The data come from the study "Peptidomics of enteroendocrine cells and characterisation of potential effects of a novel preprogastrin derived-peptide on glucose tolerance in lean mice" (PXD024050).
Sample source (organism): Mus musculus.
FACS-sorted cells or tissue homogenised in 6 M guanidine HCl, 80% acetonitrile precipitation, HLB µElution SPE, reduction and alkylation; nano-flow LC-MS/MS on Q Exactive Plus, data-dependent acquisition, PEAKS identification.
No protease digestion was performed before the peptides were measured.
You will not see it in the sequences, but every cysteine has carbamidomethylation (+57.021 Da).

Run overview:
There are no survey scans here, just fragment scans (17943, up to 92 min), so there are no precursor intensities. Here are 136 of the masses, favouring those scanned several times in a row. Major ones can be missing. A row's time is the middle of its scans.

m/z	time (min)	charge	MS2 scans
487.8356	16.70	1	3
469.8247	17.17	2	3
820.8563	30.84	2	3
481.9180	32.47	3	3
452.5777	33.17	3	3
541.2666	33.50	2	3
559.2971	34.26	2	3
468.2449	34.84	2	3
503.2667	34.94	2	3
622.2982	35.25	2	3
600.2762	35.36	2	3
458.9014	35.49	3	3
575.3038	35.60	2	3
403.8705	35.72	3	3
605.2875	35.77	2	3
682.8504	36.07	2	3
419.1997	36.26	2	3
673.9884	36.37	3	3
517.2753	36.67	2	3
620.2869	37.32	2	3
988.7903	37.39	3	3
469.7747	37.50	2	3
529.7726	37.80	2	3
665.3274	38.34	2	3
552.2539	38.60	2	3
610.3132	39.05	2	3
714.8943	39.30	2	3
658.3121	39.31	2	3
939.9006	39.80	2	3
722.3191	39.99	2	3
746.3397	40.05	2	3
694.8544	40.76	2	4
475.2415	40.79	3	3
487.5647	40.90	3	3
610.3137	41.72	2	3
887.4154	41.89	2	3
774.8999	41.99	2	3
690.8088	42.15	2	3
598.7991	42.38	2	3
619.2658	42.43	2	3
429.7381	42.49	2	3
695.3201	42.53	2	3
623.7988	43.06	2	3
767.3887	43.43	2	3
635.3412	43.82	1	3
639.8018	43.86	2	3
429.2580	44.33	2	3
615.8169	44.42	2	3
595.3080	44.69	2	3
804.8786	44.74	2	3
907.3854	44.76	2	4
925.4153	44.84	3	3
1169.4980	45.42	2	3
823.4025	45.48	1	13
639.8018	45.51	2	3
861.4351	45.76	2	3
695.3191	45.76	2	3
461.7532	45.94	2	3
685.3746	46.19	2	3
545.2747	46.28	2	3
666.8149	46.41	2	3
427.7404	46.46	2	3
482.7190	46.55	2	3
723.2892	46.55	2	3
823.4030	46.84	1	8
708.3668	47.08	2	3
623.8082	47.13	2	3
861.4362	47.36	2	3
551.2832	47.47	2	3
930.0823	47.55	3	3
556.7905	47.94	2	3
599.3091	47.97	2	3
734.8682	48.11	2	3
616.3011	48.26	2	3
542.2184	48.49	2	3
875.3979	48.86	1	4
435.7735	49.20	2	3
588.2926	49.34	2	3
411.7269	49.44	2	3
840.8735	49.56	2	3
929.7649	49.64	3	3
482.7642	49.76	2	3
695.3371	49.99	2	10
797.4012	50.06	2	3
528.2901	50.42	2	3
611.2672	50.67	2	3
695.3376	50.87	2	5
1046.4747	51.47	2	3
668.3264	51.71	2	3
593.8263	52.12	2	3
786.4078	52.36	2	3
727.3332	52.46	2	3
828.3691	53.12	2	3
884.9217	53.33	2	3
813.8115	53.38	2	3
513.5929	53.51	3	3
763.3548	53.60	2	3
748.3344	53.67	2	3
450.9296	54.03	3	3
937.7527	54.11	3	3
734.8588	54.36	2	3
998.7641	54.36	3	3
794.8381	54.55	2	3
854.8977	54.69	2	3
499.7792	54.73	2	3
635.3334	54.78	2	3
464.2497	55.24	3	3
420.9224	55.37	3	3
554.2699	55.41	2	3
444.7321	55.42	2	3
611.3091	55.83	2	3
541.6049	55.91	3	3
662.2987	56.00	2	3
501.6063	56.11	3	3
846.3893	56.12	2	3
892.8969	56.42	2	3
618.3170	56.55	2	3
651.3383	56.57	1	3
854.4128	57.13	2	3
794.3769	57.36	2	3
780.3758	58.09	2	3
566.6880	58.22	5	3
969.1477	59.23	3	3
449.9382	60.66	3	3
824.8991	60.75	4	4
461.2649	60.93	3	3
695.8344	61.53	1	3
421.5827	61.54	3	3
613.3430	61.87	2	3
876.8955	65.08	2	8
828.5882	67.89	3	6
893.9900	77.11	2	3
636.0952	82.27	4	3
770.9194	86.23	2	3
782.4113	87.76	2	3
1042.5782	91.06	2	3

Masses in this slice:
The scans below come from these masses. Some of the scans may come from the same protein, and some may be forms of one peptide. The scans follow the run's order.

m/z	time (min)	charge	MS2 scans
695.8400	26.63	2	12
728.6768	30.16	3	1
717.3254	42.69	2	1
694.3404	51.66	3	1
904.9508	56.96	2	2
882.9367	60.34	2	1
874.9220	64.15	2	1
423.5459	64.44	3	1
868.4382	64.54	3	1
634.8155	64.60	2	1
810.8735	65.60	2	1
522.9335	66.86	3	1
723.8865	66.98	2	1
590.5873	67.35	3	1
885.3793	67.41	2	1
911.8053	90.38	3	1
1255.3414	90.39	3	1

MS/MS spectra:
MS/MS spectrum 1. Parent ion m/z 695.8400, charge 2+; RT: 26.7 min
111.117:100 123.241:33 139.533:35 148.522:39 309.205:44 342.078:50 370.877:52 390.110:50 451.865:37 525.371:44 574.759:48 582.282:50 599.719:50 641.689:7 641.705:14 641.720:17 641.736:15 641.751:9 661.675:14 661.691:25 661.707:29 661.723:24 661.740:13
First choice: HPM[Oxidation]SIGLGDATLY
Est. probability: 60%
From: Glutathione hydrolase 1 proenzyme (Ggt1, Q60928), if the peptide is right
Peak labels: b5+ 582.282

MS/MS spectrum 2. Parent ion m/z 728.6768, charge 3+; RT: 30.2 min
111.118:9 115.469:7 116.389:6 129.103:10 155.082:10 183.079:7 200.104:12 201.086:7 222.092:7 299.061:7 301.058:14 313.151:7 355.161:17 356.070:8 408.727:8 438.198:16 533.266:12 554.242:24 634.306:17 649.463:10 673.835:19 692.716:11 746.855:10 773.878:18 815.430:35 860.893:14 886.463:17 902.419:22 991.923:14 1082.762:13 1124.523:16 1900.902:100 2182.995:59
First choice: [Gln->pyro-Glu]-QTAPGAEAEGSTSQAPGKTEGAR
Est. probability: 90%
From: Alpha-taxilin (Txlna, Q6PAM1)
Peak labels: y20+ 1900.902; y8+ 815.430; y19++ 902.419; y14++ 673.835; y16++ 773.878; int(PGAE) 355.161; y20+++ 634.306; y9+ 886.463; b5+ 438.198; int(QA) 200.104; y5+ 533.266; int(PG) 155.082; int(AE) 201.086

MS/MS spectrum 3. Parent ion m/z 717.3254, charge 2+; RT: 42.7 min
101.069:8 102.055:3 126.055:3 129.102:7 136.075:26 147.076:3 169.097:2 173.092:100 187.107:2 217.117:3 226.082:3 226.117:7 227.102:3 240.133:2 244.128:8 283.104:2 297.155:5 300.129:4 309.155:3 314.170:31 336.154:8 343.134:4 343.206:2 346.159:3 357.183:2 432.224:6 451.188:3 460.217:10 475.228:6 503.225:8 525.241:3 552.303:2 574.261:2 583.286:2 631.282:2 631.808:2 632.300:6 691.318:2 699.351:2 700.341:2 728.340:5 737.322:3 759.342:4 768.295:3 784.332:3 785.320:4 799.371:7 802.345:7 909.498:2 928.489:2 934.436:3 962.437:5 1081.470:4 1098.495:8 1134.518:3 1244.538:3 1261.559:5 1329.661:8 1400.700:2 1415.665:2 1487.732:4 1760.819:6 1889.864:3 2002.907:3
First choice: GNQPGAGGYPGAAYPG
Est. probability: 90%
From: Galectin-3 (Lgals3, P16110)
Peak labels: y2+ 173.092; imm. Y 136.075; int(PGAAY) 460.217; int(PGAGGY) 503.225; imm. Q 101.069; y3+ 336.154; b13+ 1098.495; b9+ 802.345; int(QP) 226.117; y7+ 632.300; b14+ 1261.559; int(PGAA) 297.155; b9-NH3+ 785.320; b13-NH3+ 1081.470; b3+ 300.129; b14-NH3+ 1244.538; b6+ 525.241; b9-H2O+ 784.332; y13+ 1134.518; b3-NH3+ 283.104

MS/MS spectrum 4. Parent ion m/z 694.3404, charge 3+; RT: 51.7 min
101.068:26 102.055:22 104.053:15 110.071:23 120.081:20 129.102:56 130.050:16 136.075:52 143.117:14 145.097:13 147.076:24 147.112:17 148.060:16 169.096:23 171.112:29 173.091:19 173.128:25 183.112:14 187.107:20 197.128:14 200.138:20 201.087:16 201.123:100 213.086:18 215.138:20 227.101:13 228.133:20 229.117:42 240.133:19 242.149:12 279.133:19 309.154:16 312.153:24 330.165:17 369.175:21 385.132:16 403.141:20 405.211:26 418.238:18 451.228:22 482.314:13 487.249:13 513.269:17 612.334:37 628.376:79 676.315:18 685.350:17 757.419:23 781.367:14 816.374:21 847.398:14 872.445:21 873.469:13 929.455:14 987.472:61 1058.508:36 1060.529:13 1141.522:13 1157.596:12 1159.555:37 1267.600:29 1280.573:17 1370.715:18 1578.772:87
First choice: QVGSMPPAQQQITSGQMHR
Est. probability: 60%
From: Talin-1 (Tln1, P26039), if the peptide is right
Peak labels: y14+ 1578.772; imm. H 110.071; y7+ 816.374; a2+ 200.138; b2+ 228.133; imm. M 104.053; y14-NH3++ 781.367; y8+ 929.455

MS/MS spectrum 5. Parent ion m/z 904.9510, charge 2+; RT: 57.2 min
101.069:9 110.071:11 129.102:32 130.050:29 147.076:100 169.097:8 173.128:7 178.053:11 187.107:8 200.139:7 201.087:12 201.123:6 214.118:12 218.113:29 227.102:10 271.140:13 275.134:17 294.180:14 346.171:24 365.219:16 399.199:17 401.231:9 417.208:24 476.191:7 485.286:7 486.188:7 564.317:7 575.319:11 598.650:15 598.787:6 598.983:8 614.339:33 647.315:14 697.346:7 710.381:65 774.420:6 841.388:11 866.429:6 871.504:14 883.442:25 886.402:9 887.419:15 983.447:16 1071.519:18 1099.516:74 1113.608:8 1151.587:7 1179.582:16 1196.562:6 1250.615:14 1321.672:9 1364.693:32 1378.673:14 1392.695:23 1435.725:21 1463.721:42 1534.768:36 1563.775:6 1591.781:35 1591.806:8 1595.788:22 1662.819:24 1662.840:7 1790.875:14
First choice: VNPFRPGDSEPPVAAGAQ
Est. probability: 99%
From: Zyxin (Zyx, Q62523)
Peak labels: y1+ 147.076; b10+ 1099.516; y8+ 710.381; b14+ 1463.721; b15+ 1534.768; b16+ 1591.781; b5+ 614.339; a13+ 1364.693; y2+ 218.113; y1-NH3+ 130.050; b8+ 883.442; y4+ 346.171; y5+ 417.208; b17+ 1662.819; b13+ 1392.695; y16+ 1595.788; a14+ 1435.725; a10+ 1071.519; y3+ 275.134; int(PPVA) 365.219; int(PPV) 294.180; b12++ 647.315; int(AAGA) 271.140; b2+ 214.118; y2-NH3+ 201.087; int(EP) 227.102; imm. Q 101.069; int(PFR) 401.231; b11++ 598.787; b11+ 1196.562

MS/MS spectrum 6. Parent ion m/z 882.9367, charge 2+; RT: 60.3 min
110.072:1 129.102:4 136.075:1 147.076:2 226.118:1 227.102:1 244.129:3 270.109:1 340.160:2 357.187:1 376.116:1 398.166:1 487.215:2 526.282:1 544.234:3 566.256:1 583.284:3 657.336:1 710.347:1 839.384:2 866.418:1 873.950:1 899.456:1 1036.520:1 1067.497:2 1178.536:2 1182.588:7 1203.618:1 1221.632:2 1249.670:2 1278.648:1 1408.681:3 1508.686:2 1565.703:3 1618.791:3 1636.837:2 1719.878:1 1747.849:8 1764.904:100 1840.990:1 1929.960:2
First choice: KNNPEPWNKLGPNEQ
Est. probability: 90%
From: Cytochrome c oxidase subunit NDUFA4 (Ndufa4, Q62425)
Peak labels: y10+ 1182.588; b14+ 1618.791; y12+ 1408.681; b5+ 583.284; y5+ 544.234; b10+ 1221.632; y4+ 487.215; y1+ 147.076; b3-NH3+ 340.160; b3+ 357.187; b7+ 866.418; b5-NH3+ 566.256; y8+ 899.456; b11+ 1278.648; b2-NH3+ 226.118; b10-H2O+ 1203.618

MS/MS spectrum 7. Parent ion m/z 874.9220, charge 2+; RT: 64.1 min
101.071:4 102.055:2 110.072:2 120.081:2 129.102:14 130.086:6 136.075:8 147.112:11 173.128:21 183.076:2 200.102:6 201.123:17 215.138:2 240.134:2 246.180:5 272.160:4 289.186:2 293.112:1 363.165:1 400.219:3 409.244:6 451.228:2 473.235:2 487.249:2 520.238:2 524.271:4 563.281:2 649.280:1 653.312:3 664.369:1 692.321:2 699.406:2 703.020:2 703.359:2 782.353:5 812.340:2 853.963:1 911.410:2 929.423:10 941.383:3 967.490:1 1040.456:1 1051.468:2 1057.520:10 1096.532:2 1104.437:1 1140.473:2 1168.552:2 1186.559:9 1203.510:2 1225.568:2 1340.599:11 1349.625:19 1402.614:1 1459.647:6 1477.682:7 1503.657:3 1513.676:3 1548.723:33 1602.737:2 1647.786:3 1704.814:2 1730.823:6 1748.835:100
First choice: TVAQYEKFEEDYVK
Est. probability: 99%
From: Sulfotransferase 1 family member D1 (Sult1d1, Q3UZZ6)
Peak labels: parent+ 1748.835; y12+ 1548.723; a2+ 173.128; y10+ 1349.625; b2+ 201.123; y1-H2O+ 129.102; b11+ 1340.599; y1+ 147.112; y7+ 929.423; y8+ 1057.520; y9+ 1186.559; imm. Y 136.075; y11+ 1477.682; y3+ 409.244; y1-NH3+ 130.086; int(AQ) 200.102; y2+ 246.180; y6+ 782.353; b3+ 272.160; imm. Q 101.071; y4+ 524.271; y5+ 653.312; b4+ 400.219; y13+ 1647.786; b12+ 1503.657; y7-H2O+ 911.410; b10+ 1225.568; b9+ 1096.532; imm. F 120.081; y9-H2O+ 1168.552; b5+ 563.281; b13+ 1602.737; b6+ 692.321; imm. E 102.055; int(AQY) 363.165; b8+ 967.490; int(YE) 293.112

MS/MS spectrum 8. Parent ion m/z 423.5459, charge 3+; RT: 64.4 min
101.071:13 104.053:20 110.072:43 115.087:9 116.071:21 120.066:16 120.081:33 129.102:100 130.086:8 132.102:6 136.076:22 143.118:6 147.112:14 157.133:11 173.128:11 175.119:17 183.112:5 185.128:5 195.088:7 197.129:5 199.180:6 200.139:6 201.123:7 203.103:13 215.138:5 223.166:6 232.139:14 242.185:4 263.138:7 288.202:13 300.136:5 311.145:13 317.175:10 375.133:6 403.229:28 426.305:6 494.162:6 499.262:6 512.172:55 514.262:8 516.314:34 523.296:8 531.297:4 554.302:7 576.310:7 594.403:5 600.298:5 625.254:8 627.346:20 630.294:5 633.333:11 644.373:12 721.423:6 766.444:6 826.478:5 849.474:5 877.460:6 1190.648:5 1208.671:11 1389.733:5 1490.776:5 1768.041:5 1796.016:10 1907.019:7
First choice: HGDSDLQLDRI
Est. probability: 99%
From: Tubulin beta-5 chain (Tubb5, P99024)
Peak labels: b5+ 512.172; imm. H 110.072; y4+ 516.314; y3+ 403.229; y5-NH3+ 627.346; imm. Q 101.071; y2+ 288.202; y5+ 644.373; b6+ 625.254; b2+ 195.088; b5-H2O+ 494.162; y1+ 132.102

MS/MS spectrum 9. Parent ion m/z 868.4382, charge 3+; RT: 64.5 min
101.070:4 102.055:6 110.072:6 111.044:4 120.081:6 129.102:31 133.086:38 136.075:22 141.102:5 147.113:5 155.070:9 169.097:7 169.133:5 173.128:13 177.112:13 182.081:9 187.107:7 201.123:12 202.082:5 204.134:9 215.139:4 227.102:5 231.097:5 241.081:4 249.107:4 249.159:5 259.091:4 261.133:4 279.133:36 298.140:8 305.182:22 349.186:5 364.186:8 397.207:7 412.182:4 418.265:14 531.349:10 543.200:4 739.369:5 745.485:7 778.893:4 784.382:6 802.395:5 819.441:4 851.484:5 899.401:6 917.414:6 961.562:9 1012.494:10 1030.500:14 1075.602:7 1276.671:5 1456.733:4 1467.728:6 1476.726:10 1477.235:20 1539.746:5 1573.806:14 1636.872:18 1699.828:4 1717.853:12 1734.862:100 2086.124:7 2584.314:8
First choice: EESNTKIDLPAENSNSETIIITGK
Est. probability: 99%
From: Vigilin (Hdlbp, Q8VDJ3)
Peak labels: y1-H2O+ 129.102; y3+ 305.182; b9+ 1030.500; y15+ 1573.806; y4+ 418.265; y4-NH3++ 201.123; b9-H2O+ 1012.494; y14+ 1476.726; y5+ 531.349; y2+ 204.134; y9+ 961.562; int(PAE) 298.140; y2-NH3+ 187.107; int(DLPA) 397.207; y7+ 745.485; y10+ 1075.602; b8+ 917.414; a1+ 102.055; b7-H2O+ 784.382; b8-H2O+ 899.401; a2+ 231.097; y12+ 1276.671; y1+ 147.113; b7+ 802.395; b2-H2O+ 241.081; b2+ 259.091; y15-NH3++ 778.893; int(PAEN) 412.182; b5-H2O+ 543.200

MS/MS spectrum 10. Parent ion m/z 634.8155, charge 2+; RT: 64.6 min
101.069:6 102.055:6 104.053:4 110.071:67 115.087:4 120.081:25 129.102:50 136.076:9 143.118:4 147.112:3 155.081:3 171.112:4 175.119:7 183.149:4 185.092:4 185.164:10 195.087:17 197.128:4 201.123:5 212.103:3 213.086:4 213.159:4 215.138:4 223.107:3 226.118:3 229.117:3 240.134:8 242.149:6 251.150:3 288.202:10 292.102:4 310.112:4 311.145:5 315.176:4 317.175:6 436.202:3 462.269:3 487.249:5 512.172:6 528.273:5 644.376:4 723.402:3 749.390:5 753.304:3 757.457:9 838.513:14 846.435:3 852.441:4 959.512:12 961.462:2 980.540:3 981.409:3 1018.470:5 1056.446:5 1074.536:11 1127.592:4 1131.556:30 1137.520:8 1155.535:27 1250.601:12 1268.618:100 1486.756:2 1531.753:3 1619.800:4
Same neutral mass as scan 8, at another charge and at about the same time. The peaks in common include that scan's b2+, b5+, y2+ and y5+.
First choice: HGDSDLQLDRI
Est. probability: 99%
From: Tubulin beta-5 chain (Tubb5, P99024)
Peak labels: parent+ 1268.618; imm. H 110.071; y10+ 1131.556; b2+ 195.087; y8+ 959.512; y9+ 1074.536; y2+ 288.202; y6+ 757.457; b10+ 1137.520; b5+ 512.172; y5+ 644.376; b3+ 310.112; b3-H2O+ 292.102; b9+ 981.409; b7+ 753.304

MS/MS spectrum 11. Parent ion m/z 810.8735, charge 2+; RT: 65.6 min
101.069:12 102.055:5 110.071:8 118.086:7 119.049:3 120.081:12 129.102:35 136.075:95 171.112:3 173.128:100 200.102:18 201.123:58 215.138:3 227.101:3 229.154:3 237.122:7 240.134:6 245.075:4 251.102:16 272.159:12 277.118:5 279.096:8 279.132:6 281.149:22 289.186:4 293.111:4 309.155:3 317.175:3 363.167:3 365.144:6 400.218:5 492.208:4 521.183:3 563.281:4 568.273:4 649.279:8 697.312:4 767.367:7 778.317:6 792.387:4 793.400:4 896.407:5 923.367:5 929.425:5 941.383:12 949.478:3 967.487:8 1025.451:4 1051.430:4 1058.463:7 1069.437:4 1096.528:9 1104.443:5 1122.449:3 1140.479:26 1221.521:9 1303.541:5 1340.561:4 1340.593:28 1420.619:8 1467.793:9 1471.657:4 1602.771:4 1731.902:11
Compared with scan 7, this peptide measures about 128.10 Da lighter. Shared peaks include scan 7's b2+, b3+, b4+, b5+, b8+, b9+ and b11+. Shifted by that mass: scan 7's y2+ to 118.086 (y1+ here), y3+ to 281.149 (y2+ here), y8+ to 929.425 (y7+ here), y9+ to 1058.463 (y8+ here), y10+ to 1221.521 (y9+ here).
First choice: TVAQYEKFEEDYV
Est. probability: 99%
From: Sulfotransferase 1 family member D1 (Sult1d1, Q3UZZ6)
Peak labels: a2+ 173.128; imm. Y 136.075; b2+ 201.123; b11+ 1340.593; y2+ 281.149; int(AQ) 200.102; int(DY-CO) 251.102; imm. F 120.081; b3+ 272.159; y9+ 1221.521; b9+ 1096.528; y11+ 1420.619; b8+ 967.487; int(DY) 279.096; y8+ 1058.463; y1+ 118.086; b4+ 400.218; y7+ 929.425; imm. E 102.055; int(FE) 277.118; b5+ 563.281; int(AQYE) 492.208; int(YEKF) 568.273; int(ED) 245.075; int(YE) 293.111; int(AQY) 363.167; int(FEED) 521.183; b8-H2O+ 949.478; int(VA) 171.112

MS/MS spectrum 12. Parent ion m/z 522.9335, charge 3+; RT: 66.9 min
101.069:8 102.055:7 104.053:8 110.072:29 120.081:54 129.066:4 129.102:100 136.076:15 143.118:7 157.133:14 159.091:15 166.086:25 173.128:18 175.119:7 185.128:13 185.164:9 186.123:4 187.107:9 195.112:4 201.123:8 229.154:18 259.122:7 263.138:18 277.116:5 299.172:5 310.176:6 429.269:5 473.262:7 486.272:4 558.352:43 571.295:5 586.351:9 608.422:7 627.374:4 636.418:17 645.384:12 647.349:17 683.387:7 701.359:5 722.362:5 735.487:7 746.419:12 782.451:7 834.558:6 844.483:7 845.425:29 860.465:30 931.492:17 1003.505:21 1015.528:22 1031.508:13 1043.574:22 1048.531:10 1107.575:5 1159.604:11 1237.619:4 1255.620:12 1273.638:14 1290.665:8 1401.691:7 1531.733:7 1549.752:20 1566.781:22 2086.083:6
First choice: MRKGISGDWKNQF
Est. probability: 99%
From: Sulfotransferase 1 family member D1 (Sult1d1, Q3UZZ6)
Peak labels: imm. F 120.081; a5+ 558.352; b8+ 845.425; y1+ 166.086; parent+ 1566.781; imm. W 159.091; b11+ 1273.638; b9+ 1031.508; b11-H2O+ 1255.620; b10+ 1159.604; b5+ 586.351; imm. M 104.053; b12+ 1401.691; b4+ 473.262; y5+ 722.362; b10-H2O++ 571.295; b12++ 701.359; y2-NH3+ 277.116

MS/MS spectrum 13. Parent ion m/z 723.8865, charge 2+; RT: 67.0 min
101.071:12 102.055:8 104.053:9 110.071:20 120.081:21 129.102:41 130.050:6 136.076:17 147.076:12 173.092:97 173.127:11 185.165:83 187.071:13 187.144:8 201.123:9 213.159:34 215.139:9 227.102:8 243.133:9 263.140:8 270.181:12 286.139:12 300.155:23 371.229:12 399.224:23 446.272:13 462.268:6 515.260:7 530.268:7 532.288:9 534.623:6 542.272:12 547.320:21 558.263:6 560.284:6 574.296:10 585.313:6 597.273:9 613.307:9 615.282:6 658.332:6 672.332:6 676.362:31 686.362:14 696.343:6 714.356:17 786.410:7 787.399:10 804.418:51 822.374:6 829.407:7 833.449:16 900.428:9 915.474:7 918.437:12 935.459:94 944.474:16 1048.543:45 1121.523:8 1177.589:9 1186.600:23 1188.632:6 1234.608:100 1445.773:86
First choice: LVGEIMQETGTRI
Est. probability: 99%
From: Vigilin (Hdlbp, Q8VDJ3)
Peak labels: y11+ 1234.608; y8+ 935.459; a2+ 185.165; y7+ 804.418; y9+ 1048.543; b2+ 213.159; y6+ 676.362; int(GEI) 300.155; b4+ 399.224; y5+ 547.320; int(GE) 187.071; y4+ 446.272; imm. Q 101.071; b3+ 270.181; int(VGE) 286.139; a4+ 371.229; y8-NH3+ 918.437; y7-NH3+ 787.399; int(EI) 243.133; y10+ 1177.589; imm. M 104.053; int(EI-CO) 215.139; imm. E 102.055; y7-H2O+ 786.410; b12++ 658.332

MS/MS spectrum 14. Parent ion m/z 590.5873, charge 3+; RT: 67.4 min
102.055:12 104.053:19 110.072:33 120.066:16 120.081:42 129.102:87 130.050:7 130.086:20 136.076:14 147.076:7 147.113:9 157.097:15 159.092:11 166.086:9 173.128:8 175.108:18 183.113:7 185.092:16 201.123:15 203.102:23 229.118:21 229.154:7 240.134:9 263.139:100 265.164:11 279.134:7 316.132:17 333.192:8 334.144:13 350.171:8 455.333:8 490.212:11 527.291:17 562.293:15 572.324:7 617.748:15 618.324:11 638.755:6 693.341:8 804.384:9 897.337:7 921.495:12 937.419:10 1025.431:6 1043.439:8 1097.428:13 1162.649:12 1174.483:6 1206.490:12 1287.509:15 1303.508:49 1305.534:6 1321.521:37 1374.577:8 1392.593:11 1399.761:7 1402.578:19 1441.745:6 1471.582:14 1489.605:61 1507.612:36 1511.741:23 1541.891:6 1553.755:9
First choice: TTMMKEEMDHSVSPF
Est. probability: 99%
From: Sulfotransferase 1 family member D1 (Sult1d1, Q3UZZ6)
Peak labels: y2+ 263.139; b13-H2O+ 1489.605; b11-H2O+ 1303.508; imm. F 120.081; b11+ 1321.521; b13+ 1507.612; imm. H 110.072; b2+ 203.102; b12-H2O+ 1402.578; imm. M 104.053; a2+ 175.108; b3-H2O+ 316.132; b2-H2O+ 185.092; b10++ 617.748; b9+ 1097.428; b3+ 334.144; imm. E 102.055; y1+ 166.086; y3+ 350.171

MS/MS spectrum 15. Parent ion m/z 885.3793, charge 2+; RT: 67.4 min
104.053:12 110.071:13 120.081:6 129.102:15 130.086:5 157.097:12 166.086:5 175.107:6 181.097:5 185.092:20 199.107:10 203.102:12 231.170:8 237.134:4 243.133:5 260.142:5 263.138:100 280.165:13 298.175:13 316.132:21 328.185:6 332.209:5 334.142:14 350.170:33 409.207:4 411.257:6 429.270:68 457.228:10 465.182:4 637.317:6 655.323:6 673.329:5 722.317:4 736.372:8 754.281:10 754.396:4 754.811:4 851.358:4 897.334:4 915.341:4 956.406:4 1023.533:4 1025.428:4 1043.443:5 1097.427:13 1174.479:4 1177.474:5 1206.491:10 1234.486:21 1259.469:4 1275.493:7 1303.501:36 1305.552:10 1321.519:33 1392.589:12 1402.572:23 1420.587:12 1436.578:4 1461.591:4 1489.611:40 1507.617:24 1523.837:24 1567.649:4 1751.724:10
Same neutral mass as scan 14, at another charge and at about the same time. Recurring here: scan 14's b2+, b3+, b9+, b11+, b13+, y1+, y2+ and y3+.
First choice: TTMMKEEMDHSVSPF
Est. probability: 99%
From: Sulfotransferase 1 family member D1 (Sult1d1, Q3UZZ6)
Peak labels: y2+ 263.138; b13-H2O+ 1489.611; b11-H2O+ 1303.501; b11+ 1321.519; y3+ 350.170; b13+ 1507.617; b12-H2O+ 1402.572; b3-H2O+ 316.132; b10+ 1234.486; b2-H2O+ 185.092; b3+ 334.142; imm. H 110.071; b9+ 1097.427; b2+ 203.102; b12+ 1420.587; a12+ 1392.589; imm. M 104.053; a10+ 1206.491; a2+ 175.107; imm. F 120.081; y6-H2O+ 655.323; int(MK) 260.142; y1+ 166.086; y10+ 1177.474; y6+ 673.329; b7+ 851.358; b6+ 722.317; y13+ 1567.649; b4+ 465.182

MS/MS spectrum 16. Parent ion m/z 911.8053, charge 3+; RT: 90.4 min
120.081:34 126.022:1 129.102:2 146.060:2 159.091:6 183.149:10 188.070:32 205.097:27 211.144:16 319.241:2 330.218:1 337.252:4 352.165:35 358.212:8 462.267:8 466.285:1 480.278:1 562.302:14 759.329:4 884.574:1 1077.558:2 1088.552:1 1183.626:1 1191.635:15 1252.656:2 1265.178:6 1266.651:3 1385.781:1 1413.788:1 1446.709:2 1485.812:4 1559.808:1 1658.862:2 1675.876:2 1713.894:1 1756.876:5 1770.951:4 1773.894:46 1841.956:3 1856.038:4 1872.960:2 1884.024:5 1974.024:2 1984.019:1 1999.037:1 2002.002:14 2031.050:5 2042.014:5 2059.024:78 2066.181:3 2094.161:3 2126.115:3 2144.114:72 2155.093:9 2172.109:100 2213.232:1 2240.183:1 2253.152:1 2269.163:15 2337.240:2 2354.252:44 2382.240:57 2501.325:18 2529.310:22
First choice: [Acetyl]-MDNKLDVFRRELVDVEGIPLFW
Est. probability: 99%
From: Sulfotransferase 1 family member D1 (Sult1d1, Q3UZZ6)
Peak labels: b18+ 2172.109; b17+ 2059.024; a18+ 2144.114; b20+ 2382.240; b14+ 1773.894; a20+ 2354.252; y2+ 352.165; imm. F 120.081; y1+ 205.097; b21+ 2529.310; a21+ 2501.325; int(IP) 211.144; b19+ 2269.163; b20++ 1191.635; b16+ 2002.002; y4+ 562.302; int(IP-CO) 183.149; b18-NH3+ 2155.093; int(PLF) 358.212; imm. W 159.091; b17-NH3+ 2042.014; b14-NH3+ 1756.876; b6+ 759.329; b15+ 1872.960; b13+ 1658.862; b11+ 1446.709; b18-H2O++ 1077.558; b12+ 1559.808

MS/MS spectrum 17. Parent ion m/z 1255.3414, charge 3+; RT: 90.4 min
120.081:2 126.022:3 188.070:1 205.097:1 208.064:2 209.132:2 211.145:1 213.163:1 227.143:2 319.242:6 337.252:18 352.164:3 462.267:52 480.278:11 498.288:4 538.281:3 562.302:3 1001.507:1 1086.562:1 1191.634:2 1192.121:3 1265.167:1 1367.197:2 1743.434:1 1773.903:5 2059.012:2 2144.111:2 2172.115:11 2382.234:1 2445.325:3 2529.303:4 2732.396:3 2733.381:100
First choice: not identified

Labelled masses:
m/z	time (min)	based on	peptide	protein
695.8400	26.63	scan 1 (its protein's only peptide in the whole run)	HPM[Oxidation]SIGLGDATLY (uncertain)	Ggt1, if the peptide is right (rests on one peptide)
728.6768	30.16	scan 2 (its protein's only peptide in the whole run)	[Gln->pyro-Glu]-QTAPGAEAEGSTSQAPGKTEGAR	Txlna (rests on one peptide)
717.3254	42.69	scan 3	GNQPGAGGYPGAAYPG	Lgals3
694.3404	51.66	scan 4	QVGSMPPAQQQITSGQMHR (uncertain)	Tln1, if the peptide is right
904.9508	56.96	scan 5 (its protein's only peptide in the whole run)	VNPFRPGDSEPPVAAGAQ	Zyx (rests on one peptide)
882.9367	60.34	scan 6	KNNPEPWNKLGPNEQ	Ndufa4
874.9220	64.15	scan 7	TVAQYEKFEEDYVK	Sult1d1
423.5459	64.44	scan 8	HGDSDLQLDRI	Tubb5
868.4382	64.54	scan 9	EESNTKIDLPAENSNSETIIITGK	Hdlbp
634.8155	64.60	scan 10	HGDSDLQLDRI	Tubb5
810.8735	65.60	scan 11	TVAQYEKFEEDYV	Sult1d1
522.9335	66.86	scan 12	MRKGISGDWKNQF	Sult1d1
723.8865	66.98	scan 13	LVGEIMQETGTRI	Hdlbp
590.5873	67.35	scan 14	TTMMKEEMDHSVSPF	Sult1d1
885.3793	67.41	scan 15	TTMMKEEMDHSVSPF	Sult1d1
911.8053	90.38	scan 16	[Acetyl]-MDNKLDVFRRELVDVEGIPLFW	Sult1d1
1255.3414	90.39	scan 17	not assigned	-

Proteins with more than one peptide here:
- Scans 7, 11, 12, 14, 15 and 16: 5 peptides of Sulfotransferase 1 family member D1 (Sult1d1, Q3UZZ6). These scans cover residues 1-22 and 241-282 of its 295 residues.
- Scans 9 and 13: 2 peptides of Vigilin (Hdlbp, Q8VDJ3). These scans cover residues 244-256 and 609-632 of its 1268 residues.